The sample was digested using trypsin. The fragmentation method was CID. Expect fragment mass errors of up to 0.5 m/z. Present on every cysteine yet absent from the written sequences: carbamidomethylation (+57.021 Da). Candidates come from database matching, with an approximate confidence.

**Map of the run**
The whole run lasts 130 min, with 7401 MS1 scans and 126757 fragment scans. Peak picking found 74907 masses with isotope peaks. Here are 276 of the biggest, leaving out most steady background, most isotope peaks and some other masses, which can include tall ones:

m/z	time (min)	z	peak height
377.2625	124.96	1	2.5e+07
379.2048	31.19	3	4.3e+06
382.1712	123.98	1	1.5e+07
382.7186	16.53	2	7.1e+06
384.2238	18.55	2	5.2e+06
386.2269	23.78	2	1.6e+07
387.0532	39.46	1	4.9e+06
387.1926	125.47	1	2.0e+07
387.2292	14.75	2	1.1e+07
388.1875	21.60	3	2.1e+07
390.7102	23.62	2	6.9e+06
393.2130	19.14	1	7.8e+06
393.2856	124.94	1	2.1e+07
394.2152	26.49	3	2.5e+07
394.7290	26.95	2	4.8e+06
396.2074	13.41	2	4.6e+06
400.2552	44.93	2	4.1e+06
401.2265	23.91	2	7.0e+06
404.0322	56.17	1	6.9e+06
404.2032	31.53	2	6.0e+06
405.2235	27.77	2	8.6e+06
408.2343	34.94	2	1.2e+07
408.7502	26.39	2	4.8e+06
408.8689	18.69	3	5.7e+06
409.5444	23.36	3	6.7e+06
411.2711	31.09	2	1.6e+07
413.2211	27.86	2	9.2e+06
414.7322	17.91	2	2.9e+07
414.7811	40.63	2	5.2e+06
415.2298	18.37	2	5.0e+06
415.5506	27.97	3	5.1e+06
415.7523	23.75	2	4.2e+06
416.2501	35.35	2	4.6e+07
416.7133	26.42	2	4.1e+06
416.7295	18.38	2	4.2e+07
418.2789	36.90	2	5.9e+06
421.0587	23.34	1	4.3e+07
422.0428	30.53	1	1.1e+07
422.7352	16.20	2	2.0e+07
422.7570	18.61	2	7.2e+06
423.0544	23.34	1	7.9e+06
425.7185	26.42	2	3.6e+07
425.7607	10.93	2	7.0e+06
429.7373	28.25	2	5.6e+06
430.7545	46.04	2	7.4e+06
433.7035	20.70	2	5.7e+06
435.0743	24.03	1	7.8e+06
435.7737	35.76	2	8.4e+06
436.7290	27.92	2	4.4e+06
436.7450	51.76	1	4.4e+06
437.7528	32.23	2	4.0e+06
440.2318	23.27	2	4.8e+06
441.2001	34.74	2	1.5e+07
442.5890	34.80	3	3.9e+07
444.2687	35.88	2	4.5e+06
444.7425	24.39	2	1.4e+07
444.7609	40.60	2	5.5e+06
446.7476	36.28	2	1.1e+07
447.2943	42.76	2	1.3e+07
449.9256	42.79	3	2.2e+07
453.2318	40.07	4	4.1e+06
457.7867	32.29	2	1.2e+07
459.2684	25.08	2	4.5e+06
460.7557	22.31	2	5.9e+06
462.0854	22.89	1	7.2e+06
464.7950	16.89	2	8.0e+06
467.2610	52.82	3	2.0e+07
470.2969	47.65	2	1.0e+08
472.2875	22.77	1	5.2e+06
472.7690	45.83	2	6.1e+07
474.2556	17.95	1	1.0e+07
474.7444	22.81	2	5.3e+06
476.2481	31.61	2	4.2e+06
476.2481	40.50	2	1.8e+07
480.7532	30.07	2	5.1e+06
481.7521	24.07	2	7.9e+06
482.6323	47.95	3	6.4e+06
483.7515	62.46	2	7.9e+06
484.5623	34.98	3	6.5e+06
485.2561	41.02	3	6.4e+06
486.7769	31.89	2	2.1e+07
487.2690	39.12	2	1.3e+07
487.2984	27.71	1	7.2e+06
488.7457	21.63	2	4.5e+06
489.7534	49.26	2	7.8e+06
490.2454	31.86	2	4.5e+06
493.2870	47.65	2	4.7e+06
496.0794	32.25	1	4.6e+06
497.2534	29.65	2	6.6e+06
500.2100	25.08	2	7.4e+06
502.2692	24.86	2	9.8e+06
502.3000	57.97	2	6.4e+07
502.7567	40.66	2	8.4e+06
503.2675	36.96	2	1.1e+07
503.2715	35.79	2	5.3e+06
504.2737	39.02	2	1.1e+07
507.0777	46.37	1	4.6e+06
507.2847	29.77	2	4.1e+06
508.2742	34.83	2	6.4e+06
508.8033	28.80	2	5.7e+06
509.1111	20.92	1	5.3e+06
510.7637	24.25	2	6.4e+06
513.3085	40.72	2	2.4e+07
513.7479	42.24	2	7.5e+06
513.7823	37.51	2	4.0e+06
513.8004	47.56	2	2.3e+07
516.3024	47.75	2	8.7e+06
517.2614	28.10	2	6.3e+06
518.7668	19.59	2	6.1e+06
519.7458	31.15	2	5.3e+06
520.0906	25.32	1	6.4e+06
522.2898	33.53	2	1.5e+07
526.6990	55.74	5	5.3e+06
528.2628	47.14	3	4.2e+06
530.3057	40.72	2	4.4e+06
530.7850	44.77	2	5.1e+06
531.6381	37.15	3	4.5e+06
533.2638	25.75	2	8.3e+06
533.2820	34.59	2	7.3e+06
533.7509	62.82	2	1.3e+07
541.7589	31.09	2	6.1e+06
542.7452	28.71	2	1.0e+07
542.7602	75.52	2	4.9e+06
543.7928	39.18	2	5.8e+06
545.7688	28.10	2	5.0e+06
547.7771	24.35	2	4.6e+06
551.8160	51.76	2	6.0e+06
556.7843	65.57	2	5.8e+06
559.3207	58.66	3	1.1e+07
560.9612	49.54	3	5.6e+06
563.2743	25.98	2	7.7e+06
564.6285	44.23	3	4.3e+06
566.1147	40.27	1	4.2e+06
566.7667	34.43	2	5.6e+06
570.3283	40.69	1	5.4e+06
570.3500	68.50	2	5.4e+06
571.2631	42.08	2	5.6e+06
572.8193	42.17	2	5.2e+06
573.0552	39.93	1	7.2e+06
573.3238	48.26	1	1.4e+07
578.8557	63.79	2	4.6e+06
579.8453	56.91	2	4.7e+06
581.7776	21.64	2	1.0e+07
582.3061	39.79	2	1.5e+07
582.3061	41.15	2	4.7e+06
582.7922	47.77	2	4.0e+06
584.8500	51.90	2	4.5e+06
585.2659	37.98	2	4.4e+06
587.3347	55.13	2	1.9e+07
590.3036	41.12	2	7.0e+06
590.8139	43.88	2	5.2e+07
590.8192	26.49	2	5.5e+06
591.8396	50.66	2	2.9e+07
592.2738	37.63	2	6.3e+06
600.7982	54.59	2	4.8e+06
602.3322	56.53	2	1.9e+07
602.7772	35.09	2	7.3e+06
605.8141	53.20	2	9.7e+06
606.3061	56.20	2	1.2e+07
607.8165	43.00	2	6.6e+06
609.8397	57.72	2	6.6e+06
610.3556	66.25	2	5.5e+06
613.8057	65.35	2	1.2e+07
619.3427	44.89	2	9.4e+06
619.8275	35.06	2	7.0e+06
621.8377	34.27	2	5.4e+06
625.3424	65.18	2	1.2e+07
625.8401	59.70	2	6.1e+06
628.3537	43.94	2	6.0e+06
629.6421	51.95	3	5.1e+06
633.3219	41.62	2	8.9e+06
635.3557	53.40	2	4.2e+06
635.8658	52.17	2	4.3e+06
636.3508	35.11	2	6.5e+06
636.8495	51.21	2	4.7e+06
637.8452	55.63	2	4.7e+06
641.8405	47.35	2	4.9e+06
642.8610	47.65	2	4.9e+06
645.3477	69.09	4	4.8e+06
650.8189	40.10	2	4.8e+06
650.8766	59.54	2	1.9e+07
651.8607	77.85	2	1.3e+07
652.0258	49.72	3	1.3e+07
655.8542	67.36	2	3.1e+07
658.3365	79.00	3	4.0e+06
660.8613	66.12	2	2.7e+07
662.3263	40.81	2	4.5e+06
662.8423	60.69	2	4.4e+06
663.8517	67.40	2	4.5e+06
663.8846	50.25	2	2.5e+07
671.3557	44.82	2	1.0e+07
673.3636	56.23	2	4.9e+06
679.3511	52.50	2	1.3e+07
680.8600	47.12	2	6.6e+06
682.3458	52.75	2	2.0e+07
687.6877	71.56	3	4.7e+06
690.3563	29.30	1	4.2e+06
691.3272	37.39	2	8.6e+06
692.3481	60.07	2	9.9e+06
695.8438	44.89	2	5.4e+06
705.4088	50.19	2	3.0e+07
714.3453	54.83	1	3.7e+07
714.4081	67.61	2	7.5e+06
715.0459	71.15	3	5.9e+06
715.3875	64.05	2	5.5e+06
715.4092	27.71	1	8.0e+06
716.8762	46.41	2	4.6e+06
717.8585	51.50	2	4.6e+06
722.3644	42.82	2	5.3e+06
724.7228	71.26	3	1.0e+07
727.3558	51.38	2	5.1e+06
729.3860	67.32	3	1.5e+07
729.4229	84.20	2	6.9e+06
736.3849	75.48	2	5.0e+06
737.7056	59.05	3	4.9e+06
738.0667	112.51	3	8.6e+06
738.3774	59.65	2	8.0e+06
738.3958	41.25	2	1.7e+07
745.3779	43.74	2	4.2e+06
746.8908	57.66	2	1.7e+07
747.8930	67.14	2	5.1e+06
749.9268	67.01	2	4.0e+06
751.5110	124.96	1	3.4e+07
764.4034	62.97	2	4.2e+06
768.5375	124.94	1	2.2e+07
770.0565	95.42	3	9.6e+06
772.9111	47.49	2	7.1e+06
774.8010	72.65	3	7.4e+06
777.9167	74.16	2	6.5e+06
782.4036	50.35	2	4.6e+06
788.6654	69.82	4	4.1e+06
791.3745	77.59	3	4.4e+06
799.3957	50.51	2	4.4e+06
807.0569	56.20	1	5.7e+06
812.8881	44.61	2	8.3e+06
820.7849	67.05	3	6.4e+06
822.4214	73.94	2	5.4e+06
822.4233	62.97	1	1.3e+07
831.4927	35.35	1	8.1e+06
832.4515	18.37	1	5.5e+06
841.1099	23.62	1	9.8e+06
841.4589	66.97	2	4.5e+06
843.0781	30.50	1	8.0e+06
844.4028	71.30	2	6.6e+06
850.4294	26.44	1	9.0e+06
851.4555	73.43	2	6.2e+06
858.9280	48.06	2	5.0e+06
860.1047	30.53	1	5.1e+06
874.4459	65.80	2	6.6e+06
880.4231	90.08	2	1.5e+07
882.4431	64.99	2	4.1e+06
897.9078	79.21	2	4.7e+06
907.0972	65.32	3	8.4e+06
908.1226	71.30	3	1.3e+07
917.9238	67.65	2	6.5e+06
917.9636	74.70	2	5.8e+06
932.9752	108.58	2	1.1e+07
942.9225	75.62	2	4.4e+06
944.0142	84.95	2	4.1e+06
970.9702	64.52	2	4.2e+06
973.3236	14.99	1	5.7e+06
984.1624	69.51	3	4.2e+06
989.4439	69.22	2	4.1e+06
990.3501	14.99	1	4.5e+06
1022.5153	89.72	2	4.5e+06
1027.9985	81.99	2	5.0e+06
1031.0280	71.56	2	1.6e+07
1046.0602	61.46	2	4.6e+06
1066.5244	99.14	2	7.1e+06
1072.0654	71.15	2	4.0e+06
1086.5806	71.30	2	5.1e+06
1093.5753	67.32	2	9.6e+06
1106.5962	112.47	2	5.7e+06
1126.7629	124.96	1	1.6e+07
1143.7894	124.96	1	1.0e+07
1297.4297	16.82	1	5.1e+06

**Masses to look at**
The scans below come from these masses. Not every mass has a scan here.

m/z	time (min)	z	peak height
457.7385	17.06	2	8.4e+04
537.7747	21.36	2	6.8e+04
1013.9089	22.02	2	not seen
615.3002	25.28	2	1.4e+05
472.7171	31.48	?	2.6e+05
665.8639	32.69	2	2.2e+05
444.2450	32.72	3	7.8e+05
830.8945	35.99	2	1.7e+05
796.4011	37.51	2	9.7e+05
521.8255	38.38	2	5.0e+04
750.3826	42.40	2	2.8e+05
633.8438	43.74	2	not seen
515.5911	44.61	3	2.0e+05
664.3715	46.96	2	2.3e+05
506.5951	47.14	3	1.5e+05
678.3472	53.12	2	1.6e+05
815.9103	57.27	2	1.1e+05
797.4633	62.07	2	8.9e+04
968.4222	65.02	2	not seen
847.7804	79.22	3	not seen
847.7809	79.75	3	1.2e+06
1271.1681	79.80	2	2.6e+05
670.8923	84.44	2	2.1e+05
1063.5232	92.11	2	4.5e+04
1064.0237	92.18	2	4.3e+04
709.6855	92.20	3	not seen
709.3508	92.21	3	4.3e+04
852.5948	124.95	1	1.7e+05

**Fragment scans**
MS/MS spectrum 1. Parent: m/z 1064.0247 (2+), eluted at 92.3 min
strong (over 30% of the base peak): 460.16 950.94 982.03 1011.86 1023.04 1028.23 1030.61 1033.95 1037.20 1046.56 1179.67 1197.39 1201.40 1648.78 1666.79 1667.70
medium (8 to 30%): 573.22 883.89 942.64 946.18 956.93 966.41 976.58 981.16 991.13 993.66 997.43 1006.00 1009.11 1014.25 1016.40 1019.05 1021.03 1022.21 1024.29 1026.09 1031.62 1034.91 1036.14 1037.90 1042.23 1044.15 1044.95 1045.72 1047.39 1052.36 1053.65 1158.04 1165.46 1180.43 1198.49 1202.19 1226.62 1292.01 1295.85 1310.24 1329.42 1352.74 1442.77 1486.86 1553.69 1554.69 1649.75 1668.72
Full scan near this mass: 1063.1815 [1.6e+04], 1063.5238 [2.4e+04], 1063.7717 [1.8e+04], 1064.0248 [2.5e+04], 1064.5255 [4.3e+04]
Possible peptides:
#1 TILENILMDSMYEIPDTK selected as M+1 (confidence 0.65)
#2 none of these (confidence 0.35)
Annotated peaks: 460.16 [y4] | 573.22 [y5 +I] | 1329.42 [y11] | 1442.77 [y12 +L] | 1553.69 [b13] | 1666.79 [b14 +I] | 1648.78 [b14-H2O] | 1554.69 [b13 isotope] | 1667.70 [b14 isotope]

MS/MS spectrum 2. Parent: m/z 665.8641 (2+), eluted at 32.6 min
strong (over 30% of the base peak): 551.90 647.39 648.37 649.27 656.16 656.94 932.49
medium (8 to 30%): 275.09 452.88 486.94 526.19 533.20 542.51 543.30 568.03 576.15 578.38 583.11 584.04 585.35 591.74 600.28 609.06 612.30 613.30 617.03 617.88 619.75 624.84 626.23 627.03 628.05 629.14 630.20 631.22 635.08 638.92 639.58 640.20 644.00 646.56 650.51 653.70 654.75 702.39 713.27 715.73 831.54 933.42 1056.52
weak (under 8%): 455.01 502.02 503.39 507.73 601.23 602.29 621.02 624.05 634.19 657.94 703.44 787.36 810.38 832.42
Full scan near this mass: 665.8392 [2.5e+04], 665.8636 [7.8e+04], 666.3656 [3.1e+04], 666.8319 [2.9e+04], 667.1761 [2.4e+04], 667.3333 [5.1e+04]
Possible peptides:
#1 LDGLTEAQIDKK (confidence 0.99)
Annotated peaks: 275.09 [y2 +KK] | 503.39 [y4 +ID] | 631.22 [y5 +Q] | 702.39 [y6 +A] | 831.54 [y7 +E] | 932.49 [y8 +T] | 551.90 [y10++ +GL] | 1056.52 [b10] | 810.38 [b8-H2O] | 656.94 [prec-H2O++] | 703.44 [y6 isotope] | 832.42 [y7 isotope] | 933.42 [y8 isotope]

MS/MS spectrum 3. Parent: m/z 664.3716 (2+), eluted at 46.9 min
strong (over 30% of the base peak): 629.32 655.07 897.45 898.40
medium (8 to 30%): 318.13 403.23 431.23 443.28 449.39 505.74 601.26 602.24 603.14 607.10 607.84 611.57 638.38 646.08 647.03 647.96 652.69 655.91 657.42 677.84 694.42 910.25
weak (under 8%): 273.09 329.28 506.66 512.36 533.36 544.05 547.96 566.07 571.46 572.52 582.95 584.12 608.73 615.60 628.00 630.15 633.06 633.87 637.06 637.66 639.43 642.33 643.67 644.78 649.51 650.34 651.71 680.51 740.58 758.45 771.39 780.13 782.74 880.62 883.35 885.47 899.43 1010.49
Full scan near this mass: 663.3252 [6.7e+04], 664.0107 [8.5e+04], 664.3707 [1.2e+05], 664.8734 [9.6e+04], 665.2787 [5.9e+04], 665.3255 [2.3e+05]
Possible peptides:
#1 FGLLPTQQPAQK (confidence 0.90)
Annotated peaks: 443.28 [y4] | 897.45 [y8] | 449.39 [y8++] | 1010.49 [y9 +L] | 505.74 [y9++] | 318.13 [b3 +FGL] | 431.23 [b4 +L] | 629.32 [b6 +PT] | 885.47 [b8 +QQ] | 403.23 [a4] | 655.07 [prec-H2O++] | 630.15 [b6 isotope] | 898.40 [y8 isotope]

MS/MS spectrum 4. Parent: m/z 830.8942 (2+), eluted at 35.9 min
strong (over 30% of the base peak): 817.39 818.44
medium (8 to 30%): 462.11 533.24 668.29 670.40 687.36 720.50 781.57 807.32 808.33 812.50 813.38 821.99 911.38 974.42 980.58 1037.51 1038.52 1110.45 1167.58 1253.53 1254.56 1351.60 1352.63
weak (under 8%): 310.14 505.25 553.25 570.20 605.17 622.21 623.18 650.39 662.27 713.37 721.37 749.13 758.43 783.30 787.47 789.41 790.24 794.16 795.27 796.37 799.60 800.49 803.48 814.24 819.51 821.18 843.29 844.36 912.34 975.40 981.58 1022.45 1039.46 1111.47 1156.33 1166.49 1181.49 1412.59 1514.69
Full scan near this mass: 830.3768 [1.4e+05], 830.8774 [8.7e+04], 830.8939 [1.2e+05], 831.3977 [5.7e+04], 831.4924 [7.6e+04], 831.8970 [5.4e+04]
Possible peptides:
#1 [Gln->pyro-Glu]-QPIGTAAQGADDKDYK (confidence 0.99)
Annotated peaks: 310.14 [y2 +YK] | 553.25 [y4 +KD] | 668.29 [y5 +D] | 783.30 [y6 +D] | 911.38 [y8 +GA] | 1110.45 [y10 +AQ] | 1181.49 [y11 +A] | 670.40 [y13++ +GT] | 622.21 [b7] | 807.32 [b9 +QG] | 1351.60 [b14] | 1514.69 [b15 +Y] | 1022.45 [y9-NH3] | 462.11 [b5-H2O] | 533.24 [b6-H2O] | 605.17 [b7-NH3] | 789.41 [b9-H2O] | 821.99 [prec-H2O++] | 808.33 [b9 isotope] | 912.34 [y8 isotope] | 1111.47 [y10 isotope] | 1352.63 [b14 isotope]

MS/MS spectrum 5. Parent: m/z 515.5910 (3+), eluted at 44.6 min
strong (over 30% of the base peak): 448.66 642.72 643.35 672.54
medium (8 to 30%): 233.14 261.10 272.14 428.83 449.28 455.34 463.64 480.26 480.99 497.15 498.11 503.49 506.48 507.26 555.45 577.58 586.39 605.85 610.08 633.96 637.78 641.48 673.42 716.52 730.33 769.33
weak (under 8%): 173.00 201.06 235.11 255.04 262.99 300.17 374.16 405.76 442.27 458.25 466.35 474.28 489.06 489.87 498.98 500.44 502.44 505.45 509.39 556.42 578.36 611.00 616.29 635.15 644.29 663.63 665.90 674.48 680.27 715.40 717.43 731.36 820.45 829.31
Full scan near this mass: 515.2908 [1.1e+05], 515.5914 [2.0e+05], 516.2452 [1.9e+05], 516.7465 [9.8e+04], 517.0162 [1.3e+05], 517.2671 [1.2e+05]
Possible peptides:
#1 LFIQTIDADHEDK (confidence 0.98)
Annotated peaks: 643.35 [y5] | 829.31 [y7 +DA] | 261.10 [b2 +LF] | 502.44 [b4 +IQ] | 233.14 [a2 or y6-H2O+++] | 586.39 [y10++ or b5-NH3] | 642.72 [b11++ or y11++] | 716.52 [b6 or y12++] | 644.29 [y5 isotope]

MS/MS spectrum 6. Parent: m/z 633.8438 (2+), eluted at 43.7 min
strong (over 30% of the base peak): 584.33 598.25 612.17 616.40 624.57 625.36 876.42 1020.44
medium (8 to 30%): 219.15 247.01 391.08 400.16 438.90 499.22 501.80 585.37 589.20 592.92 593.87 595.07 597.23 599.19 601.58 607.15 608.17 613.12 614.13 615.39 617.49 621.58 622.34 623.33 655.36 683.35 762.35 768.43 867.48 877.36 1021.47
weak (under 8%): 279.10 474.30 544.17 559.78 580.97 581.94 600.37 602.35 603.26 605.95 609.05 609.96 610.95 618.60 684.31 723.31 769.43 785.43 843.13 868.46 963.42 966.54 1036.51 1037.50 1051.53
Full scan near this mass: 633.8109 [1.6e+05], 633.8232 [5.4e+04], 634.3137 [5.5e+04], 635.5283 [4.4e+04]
Possible peptides: unknown

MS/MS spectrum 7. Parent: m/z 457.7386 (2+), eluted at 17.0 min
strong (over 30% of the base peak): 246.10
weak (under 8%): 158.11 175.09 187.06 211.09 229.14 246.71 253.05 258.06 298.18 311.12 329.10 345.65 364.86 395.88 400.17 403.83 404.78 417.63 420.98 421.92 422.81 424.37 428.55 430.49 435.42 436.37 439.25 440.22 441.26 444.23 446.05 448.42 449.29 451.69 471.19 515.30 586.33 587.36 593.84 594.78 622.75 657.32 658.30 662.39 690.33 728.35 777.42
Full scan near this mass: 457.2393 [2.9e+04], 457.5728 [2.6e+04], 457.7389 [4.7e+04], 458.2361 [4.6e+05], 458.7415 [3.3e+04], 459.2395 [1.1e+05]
Possible peptides:
#1 DAAAAAPTAR (confidence 0.85)
#2 none of these (confidence 0.15)
Annotated peaks: 175.09 [y1 +R] | 246.10 [y2 +A] | 444.23 [y4 +PT] | 515.30 [y5 +A] | 586.33 [y6 +A] | 657.32 [y7 +A] | 258.06 [b3 +DAA] | 400.17 [b5 +AA] | 471.19 [b6 +A] | 229.14 [y2-NH3] | 311.12 [b4-H2O] | 587.36 [y6 isotope] | 658.30 [y7 isotope]

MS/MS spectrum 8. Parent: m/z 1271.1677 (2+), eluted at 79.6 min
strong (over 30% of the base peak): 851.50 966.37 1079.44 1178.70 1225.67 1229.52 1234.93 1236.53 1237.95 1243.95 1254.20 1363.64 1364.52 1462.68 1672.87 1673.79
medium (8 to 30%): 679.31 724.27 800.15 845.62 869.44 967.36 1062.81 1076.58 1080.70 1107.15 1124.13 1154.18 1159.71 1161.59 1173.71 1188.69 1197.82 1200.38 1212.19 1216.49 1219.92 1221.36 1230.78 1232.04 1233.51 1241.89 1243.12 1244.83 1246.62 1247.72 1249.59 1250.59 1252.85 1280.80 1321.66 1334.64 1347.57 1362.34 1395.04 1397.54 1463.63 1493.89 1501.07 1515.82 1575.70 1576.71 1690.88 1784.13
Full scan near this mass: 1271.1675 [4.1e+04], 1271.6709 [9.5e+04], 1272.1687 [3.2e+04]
Possible peptides:
#1 AAVSGLQNQPIVNAVIDGDDIIYR (confidence 0.99)
Annotated peaks: 679.31 [y5] | 851.50 [y7 +GD] | 1249.59 [y11] | 1363.64 [y12 +N] | 1462.68 [y13 +V] | 1672.87 [y15 +PI] | 1107.15 [y20++] | 1200.38 [y22++ +VS] | 869.44 [b9] | 1690.88 [b17] | 724.27 [b8-NH3] | 966.37 [y8 or b10] | 1079.44 [y9 or b11] | 1161.59 [b12-NH3 or y10-NH3] | 1178.70 [y10 or b12] | 1575.70 [y14 or b16] | 1364.52 [y12 isotope] | 1463.63 [y13 isotope] | 1673.79 [y15 isotope]

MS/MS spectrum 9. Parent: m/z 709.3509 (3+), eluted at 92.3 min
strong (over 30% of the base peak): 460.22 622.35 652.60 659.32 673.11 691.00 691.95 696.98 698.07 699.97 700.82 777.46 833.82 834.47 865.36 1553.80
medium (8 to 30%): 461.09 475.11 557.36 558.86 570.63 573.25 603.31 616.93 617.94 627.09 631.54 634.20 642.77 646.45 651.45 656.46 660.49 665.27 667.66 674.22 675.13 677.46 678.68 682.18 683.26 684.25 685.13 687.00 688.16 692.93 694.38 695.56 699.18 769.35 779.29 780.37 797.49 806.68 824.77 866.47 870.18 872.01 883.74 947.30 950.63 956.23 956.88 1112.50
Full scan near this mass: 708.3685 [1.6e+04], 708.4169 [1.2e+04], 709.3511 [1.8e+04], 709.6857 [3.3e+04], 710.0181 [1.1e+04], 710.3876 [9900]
Possible peptides:
#1 TILENILMDSMYEIPDTK (confidence 0.90)
Annotated peaks: 460.22 [y4] | 573.25 [y5 +I] | 865.36 [y7 +YE] | 665.27 [y11++] | 956.88 [y16++] | 797.49 [b7] | 631.54 [b11++] | 1553.80 [b13 +YE] | 777.46 [b13++] | 833.82 [b14++ +I] | 1112.50 [b10-H2O] | 622.35 [b11-H2O++] | 684.25 [b6 or y6-H2O] | 461.09 [y4 isotope] | 866.47 [y7 isotope]

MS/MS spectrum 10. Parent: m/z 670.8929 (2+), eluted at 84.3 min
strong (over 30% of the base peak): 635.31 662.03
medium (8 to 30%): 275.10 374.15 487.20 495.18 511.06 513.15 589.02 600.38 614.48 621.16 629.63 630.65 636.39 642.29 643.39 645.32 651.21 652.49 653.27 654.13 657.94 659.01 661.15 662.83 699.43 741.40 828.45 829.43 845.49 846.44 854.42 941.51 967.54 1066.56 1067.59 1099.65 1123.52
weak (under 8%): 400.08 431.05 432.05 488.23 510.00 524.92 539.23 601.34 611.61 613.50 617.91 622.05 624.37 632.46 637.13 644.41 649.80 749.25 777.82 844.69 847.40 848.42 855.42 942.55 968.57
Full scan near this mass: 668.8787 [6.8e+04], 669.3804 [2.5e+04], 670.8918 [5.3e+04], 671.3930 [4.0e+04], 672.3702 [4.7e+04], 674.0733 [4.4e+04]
Possible peptides:
#1 [Acetyl]-AQGTLEVLLVGAK (confidence 0.99)
Annotated peaks: 275.10 [y3 +GAK] | 374.15 [y4 +V] | 487.20 [y5 +L] | 600.38 [y6 +L] | 699.43 [y7 +V] | 828.45 [y8 +E] | 941.51 [y9 +L] | 1099.65 [y11 +GT] | 614.48 [y12++ +Q] | 400.08 [b4] | 513.15 [b5 +L] | 642.29 [b6 +E] | 741.40 [b7 +V] | 854.42 [b8 +L] | 967.54 [b9 +L] | 1066.56 [b10 +V] | 1123.52 [b11 +G] | 495.18 [b5-H2O] | 624.37 [b6-H2O] | 662.03 [prec-H2O++] | 488.23 [y5 isotope] | 601.34 [y6 isotope] | 855.42 [b8 isotope] | 942.55 [y9 isotope] | 968.57 [b9 isotope] | 1067.59 [b10 isotope]

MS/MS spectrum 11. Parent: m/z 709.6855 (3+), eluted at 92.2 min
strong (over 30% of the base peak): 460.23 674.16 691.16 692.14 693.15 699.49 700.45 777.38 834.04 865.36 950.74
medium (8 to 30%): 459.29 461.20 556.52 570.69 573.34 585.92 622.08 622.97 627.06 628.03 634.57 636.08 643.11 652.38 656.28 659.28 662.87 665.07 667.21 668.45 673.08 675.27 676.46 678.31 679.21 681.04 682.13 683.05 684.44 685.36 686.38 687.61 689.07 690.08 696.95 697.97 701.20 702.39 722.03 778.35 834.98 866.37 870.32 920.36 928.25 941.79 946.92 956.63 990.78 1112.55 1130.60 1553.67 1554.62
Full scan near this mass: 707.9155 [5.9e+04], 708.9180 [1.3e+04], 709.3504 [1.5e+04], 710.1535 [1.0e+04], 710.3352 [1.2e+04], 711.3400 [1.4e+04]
Possible peptides:
#1 TILENILMDSMYEIPDTK selected as M+1 (confidence 0.99)
Annotated peaks: 460.23 [y4] | 573.34 [y5 +I] | 702.39 [y6 +E] | 865.36 [y7 +Y] | 722.03 [y12++] | 956.63 [y16++] | 1130.60 [b10] | 1553.67 [b13 +MYE] | 777.38 [b13++] | 834.04 [b14++ +I] | 990.78 [b17++ +PDT] | 1112.55 [b10-H2O] | 684.44 [b6 or y6-H2O] | 461.20 [y4 isotope] | 866.37 [y7 isotope] | 1554.62 [b13 isotope]

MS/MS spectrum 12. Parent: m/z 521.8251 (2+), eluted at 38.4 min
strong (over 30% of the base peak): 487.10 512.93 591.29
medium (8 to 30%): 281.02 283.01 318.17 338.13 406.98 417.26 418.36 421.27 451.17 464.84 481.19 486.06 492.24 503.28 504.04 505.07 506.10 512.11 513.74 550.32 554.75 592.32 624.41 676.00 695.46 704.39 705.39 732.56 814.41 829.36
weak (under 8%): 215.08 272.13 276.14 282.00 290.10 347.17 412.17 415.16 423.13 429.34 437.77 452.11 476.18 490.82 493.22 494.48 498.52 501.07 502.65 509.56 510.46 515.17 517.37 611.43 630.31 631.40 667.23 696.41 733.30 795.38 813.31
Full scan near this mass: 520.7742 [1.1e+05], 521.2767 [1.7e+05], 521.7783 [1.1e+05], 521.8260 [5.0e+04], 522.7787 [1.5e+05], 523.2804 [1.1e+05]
Possible peptides:
#1 IAQVLVAATR selected as M+1 (confidence 0.90)
Annotated peaks: 276.14 [y2 +TR] | 347.17 [y3 +A] | 517.37 [y5 +VA] | 630.31 [y6 +L] | 464.84 [y9++ +AQV] | 412.17 [b4] | 624.41 [b6 +LV] | 695.46 [b7 +A] | 696.41 [b7 isotope]

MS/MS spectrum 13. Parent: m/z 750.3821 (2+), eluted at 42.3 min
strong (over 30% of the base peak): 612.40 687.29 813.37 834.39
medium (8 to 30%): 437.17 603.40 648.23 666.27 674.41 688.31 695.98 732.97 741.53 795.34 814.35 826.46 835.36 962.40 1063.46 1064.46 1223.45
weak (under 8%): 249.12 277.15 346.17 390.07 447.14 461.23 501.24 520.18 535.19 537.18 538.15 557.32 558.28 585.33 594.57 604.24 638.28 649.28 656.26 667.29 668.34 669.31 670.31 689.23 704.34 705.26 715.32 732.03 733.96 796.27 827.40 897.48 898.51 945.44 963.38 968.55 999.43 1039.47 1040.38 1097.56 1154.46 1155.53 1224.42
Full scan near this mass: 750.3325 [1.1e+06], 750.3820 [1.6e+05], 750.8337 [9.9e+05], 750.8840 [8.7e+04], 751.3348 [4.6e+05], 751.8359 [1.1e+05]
Possible peptides:
#1 SDTVEAAPDIGPTVK (confidence 0.80)
#2 none of these (confidence 0.20)
Annotated peaks: 501.24 [y5] | 826.46 [y8 +PDI] | 897.48 [y9 +A] | 968.55 [y10 +A] | 1097.56 [y11 +E] | 603.40 [b6] | 674.41 [b7 +A] | 999.43 [b10 +PDI] | 585.33 [b6-H2O] | 656.26 [b7-H2O] | 741.53 [prec-H2O++] | 604.24 [b6 isotope] | 827.40 [y8 isotope] | 898.51 [y9 isotope]

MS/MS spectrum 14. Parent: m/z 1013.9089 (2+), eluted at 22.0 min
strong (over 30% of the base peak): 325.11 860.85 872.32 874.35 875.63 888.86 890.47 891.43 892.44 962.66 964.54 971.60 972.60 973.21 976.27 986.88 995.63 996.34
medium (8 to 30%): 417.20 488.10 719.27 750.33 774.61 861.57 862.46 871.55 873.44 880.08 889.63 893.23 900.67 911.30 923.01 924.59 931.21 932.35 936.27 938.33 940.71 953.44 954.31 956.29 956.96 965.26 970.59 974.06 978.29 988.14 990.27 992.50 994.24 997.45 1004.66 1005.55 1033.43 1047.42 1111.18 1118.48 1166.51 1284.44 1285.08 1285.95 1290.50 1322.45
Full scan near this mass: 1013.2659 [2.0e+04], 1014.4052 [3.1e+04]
Possible peptides:
#1 SYGGGGGGGSGDAADSGGAGDGAGGR (confidence 0.90)
Annotated peaks: 417.20 [y5] | 861.57 [y11] | 976.27 [y12 +D] | 1047.42 [y13 +A] | 1118.48 [y14 +A] | 1290.50 [y16 +GD] | 888.86 [y24++] | 970.59 [y25++ +Y] | 1166.51 [b15] | 719.27 [b10-H2O] | 1033.43 [b14-H2O]

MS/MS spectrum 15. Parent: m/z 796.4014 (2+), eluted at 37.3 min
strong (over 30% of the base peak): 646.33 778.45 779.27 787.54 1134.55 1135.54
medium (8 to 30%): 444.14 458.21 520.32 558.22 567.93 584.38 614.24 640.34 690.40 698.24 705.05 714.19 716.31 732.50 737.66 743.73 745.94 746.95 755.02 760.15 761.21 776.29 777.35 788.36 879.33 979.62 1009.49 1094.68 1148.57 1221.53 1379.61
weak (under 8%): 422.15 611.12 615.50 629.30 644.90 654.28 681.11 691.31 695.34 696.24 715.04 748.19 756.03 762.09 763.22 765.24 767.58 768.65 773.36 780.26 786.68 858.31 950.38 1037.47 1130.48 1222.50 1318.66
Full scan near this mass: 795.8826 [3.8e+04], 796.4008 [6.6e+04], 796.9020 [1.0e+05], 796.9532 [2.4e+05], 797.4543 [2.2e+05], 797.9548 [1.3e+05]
Possible peptides:
#1 VLSASPSAYSANPEAK (confidence 0.99)
Annotated peaks: 444.14 [y4] | 558.22 [y5 +N] | 629.30 [y6 +A] | 716.31 [y7 +S] | 879.33 [y8 +Y] | 950.38 [y9 +A] | 1037.47 [y10 +S] | 1134.55 [y11 +P] | 567.93 [y11++] | 1221.53 [y12 +S] | 1379.61 [y14 +SA] | 690.40 [y14++] | 746.95 [y15++ +L] | 458.21 [b5] | 1148.57 [b12] | 698.24 [y7-H2O] | 695.34 [b8-H2O] | 858.31 [b9-H2O] | 1130.48 [b12-H2O] | 614.24 [a7] | 787.54 [prec-H2O++] | 1135.54 [y11 isotope] | 1222.50 [y12 isotope]

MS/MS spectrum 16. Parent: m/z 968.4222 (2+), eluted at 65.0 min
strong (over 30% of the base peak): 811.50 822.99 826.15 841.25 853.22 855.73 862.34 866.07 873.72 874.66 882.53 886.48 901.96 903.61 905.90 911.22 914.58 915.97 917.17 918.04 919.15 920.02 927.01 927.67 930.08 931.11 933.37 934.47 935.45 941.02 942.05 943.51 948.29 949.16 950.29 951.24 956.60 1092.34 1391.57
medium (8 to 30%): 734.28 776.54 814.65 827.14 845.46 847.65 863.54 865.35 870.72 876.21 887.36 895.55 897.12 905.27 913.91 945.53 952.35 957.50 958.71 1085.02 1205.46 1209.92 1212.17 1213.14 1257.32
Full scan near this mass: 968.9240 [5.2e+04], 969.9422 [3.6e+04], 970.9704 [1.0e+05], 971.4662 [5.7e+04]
Possible peptides:
#1 ELAACWLNDEDDTDLR (confidence 0.90)
Annotated peaks: 734.28 [y6] | 1092.34 [y9 +NDE] | 1205.46 [y10 +L] | 1391.57 [y11 +W] | 776.54 [y12++ +C] | 847.65 [y14++ +AA] | 845.46 [y7-H2O]

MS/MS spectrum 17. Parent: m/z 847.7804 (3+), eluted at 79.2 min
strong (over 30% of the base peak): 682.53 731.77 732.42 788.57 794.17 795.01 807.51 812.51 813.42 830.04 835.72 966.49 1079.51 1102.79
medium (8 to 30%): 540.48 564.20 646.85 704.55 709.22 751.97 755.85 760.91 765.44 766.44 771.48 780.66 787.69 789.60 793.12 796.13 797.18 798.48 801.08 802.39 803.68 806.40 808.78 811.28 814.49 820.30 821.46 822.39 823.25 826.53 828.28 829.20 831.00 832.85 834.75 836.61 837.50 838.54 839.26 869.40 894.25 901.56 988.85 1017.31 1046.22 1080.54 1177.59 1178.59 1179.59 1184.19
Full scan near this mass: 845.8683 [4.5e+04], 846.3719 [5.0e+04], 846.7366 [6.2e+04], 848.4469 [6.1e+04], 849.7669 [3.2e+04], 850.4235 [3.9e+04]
Possible peptides:
#1 AAVSGLQNQPIVNAVIDGDDIIYR (confidence 0.90)
Annotated peaks: 1079.51 [y9] | 869.40 [b9] | 646.85 [b13++] | 1046.22 [b21++] | 1102.79 [b22++ +I] | 1184.19 [b23++ +Y] | 682.53 [y12++ or b14++] | 731.77 [y13++ or b15++] | 788.57 [y14++ or b16++] | 966.49 [b10 or y8] | 1178.59 [y10 or b12] | 1080.54 [y9 isotope]

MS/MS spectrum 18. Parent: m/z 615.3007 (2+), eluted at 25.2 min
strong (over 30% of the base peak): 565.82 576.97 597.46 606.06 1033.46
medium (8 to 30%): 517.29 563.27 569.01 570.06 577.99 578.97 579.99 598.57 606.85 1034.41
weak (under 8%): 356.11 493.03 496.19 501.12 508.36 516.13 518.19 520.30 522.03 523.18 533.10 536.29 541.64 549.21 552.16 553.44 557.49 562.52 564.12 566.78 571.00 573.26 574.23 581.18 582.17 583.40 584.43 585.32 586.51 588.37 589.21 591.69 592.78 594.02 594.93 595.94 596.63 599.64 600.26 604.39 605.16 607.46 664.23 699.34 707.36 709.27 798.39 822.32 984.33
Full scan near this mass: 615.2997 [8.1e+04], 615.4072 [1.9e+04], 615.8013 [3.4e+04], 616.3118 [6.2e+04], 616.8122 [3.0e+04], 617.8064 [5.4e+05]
Possible peptides:
#1 VPPNSASMAEAR (confidence 0.90)
Annotated peaks: 576.97 [y5] | 664.23 [y6 +S] | 822.32 [y8 +SA] | 1033.46 [y10 +PN] | 517.29 [y10++] | 565.82 [y11++ +P] | 984.33 [b10] | 549.21 [b6-NH3] | 606.06 [prec-H2O++] | 577.99 [y5 isotope] | 1034.41 [y10 isotope]

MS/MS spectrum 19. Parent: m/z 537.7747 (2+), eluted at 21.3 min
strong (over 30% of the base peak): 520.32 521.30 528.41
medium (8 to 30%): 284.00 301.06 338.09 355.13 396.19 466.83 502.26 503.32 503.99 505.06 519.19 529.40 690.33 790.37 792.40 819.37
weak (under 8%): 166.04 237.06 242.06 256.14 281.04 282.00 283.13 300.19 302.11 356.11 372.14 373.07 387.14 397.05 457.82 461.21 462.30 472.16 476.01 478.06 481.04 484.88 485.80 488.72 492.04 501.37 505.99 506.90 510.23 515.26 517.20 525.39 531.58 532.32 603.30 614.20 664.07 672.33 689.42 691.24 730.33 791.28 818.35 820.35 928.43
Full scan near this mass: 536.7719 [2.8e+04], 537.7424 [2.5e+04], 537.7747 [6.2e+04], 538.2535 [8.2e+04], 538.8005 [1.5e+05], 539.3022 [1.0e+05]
Possible peptides:
#1 AAIESAAADGAK (confidence 0.99)
Annotated peaks: 461.21 [y5] | 532.32 [y6 +A] | 603.30 [y7 +A] | 690.33 [y8 +S] | 819.37 [y9 +E] | 466.83 [y10++ +I] | 502.26 [y11++ +A] | 256.14 [b3 +AAI] | 472.16 [b5 +ES] | 614.20 [b7 +AA] | 928.43 [b11] | 372.14 [y4-H2O] | 672.33 [y8-H2O] | 525.39 [b6-H2O] | 528.41 [prec-H2O++] | 691.24 [y8 isotope] | 820.35 [y9 isotope]

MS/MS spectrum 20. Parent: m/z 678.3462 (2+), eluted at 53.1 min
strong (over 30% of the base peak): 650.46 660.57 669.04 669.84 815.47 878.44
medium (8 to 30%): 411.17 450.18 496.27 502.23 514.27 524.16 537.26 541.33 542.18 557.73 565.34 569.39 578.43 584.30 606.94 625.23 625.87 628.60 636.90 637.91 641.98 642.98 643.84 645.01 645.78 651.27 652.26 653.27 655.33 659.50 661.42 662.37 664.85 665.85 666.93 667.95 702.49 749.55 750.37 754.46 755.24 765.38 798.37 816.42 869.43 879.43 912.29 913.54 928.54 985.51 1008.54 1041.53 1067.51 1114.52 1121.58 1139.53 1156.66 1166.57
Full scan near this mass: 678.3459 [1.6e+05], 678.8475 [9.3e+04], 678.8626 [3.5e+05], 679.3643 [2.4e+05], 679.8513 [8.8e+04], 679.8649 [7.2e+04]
Possible peptides:
#1 LSNYEVINFEK (confidence 0.99)
Annotated peaks: 537.26 [y4] | 650.46 [y5 +I] | 749.55 [y6 +V] | 878.44 [y7 +E] | 1041.53 [y8 +Y] | 578.43 [y9++ +N] | 450.18 [a4] | 669.04 [prec-H2O++] | 651.27 [y5 isotope] | 750.37 [y6 isotope] | 879.43 [y7 isotope]

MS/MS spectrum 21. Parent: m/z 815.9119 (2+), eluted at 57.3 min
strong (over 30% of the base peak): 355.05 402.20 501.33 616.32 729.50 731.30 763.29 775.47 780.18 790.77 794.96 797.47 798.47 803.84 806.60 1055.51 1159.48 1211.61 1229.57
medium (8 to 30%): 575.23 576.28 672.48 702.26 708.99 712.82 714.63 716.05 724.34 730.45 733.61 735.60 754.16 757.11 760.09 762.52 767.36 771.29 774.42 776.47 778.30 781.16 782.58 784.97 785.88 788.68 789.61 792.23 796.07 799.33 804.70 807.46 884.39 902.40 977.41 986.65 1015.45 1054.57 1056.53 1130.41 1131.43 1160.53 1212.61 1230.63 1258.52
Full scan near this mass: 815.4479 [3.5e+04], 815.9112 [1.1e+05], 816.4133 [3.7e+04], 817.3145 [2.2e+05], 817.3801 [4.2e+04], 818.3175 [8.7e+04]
Possible peptides:
#1 VADSVDDLSLDVPSAK (confidence 0.99)
Annotated peaks: 402.20 [y4] | 501.33 [y5 +V] | 616.32 [y6 +D] | 729.50 [y7 +L] | 1159.48 [y11] | 1258.52 [y12 +V] | 731.30 [y14++ +DS] | 702.26 [b7] | 902.40 [b9 +LS] | 1015.45 [b10 +L] | 1130.41 [b11 +D] | 1229.57 [b12 +V] | 884.39 [b9-H2O] | 1211.61 [b12-H2O] | 806.60 [prec-H2O++] | 730.45 [y7 isotope] | 1160.53 [y11 isotope] | 1212.61 [b12-H2O isotope] | 1230.63 [b12 isotope]

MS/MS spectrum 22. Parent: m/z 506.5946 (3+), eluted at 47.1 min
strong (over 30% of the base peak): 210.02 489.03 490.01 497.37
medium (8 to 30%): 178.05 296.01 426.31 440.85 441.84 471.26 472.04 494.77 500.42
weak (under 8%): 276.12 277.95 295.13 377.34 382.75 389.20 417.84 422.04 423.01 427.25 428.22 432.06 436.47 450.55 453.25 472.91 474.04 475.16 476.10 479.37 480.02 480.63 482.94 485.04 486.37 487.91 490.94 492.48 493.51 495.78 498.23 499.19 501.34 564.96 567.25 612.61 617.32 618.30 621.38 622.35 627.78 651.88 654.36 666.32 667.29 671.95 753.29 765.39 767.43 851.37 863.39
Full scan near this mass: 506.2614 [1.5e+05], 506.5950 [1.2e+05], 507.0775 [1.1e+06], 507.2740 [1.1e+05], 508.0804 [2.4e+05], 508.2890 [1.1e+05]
Possible peptides:
#1 NHLAMVSFNNITR selected as M+1 (confidence 0.99)
Annotated peaks: 276.12 [y2 +TR] | 389.20 [y3 +I] | 617.32 [y5 +NN] | 851.37 [y7 +SF] | 426.31 [y7++] | 567.25 [b5] | 666.32 [b6 +V] | 753.29 [b7 +S] | 500.42 [prec-H2O+++] | 618.30 [y5 isotope] | 667.29 [b6 isotope]

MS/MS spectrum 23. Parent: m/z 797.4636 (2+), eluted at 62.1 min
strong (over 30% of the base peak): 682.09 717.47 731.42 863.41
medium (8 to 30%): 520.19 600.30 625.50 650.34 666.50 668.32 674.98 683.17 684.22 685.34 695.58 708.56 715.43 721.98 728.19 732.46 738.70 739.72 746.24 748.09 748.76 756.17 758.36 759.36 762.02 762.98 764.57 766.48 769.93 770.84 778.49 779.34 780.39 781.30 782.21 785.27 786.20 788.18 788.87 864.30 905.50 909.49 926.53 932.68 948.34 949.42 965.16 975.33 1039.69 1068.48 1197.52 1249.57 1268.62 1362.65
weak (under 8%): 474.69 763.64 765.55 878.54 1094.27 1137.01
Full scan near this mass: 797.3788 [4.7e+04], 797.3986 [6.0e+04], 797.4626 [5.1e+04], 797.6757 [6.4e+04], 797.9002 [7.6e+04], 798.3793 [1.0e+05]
Possible peptides:
#1 VPEAGTLGALPAASLVK (confidence 0.90)
Annotated peaks: 685.34 [y7] | 926.53 [y10 +GAL] | 1039.69 [y11 +L] | 1197.52 [y13 +GT] | 1268.62 [y14 +A] | 748.09 [y16++ +PE] | 668.32 [b7] | 909.49 [b10 +GAL] | 780.39 [y8-H2O] | 650.34 [b7-H2O] | 781.30 [y8-H2O isotope]

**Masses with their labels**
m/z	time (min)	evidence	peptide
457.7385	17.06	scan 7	DAAAAAPTAR
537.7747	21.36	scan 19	AAIESAAADGAK
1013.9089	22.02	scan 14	SYGGGGGGGSGDAADSGGAGDGAGGR
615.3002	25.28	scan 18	VPPNSASMAEAR
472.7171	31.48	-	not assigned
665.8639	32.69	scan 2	LDGLTEAQIDKK
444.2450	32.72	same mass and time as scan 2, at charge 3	LDGLTEAQIDKK
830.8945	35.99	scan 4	[Gln->pyro-Glu]-QPIGTAAQGADDKDYK
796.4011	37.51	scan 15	VLSASPSAYSANPEAK
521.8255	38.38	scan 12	IAQVLVAATR selected as M+1
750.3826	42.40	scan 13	SDTVEAAPDIGPTVK (uncertain)
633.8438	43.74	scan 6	not assigned
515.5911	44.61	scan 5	LFIQTIDADHEDK
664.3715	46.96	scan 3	FGLLPTQQPAQK
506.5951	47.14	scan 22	NHLAMVSFNNITR selected as M+1
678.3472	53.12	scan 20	LSNYEVINFEK
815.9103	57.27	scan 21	VADSVDDLSLDVPSAK
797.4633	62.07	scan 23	VPEAGTLGALPAASLVK
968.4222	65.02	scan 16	ELAACWLNDEDDTDLR
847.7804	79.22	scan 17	AAVSGLQNQPIVNAVIDGDDIIYR
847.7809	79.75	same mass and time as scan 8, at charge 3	AAVSGLQNQPIVNAVIDGDDIIYR
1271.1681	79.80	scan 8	AAVSGLQNQPIVNAVIDGDDIIYR
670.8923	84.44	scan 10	[Acetyl]-AQGTLEVLLVGAK
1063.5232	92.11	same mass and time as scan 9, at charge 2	TILENILMDSMYEIPDTK
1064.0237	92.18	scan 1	TILENILMDSMYEIPDTK selected as M+1 (uncertain)
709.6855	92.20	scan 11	TILENILMDSMYEIPDTK selected as M+1
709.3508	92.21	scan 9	TILENILMDSMYEIPDTK
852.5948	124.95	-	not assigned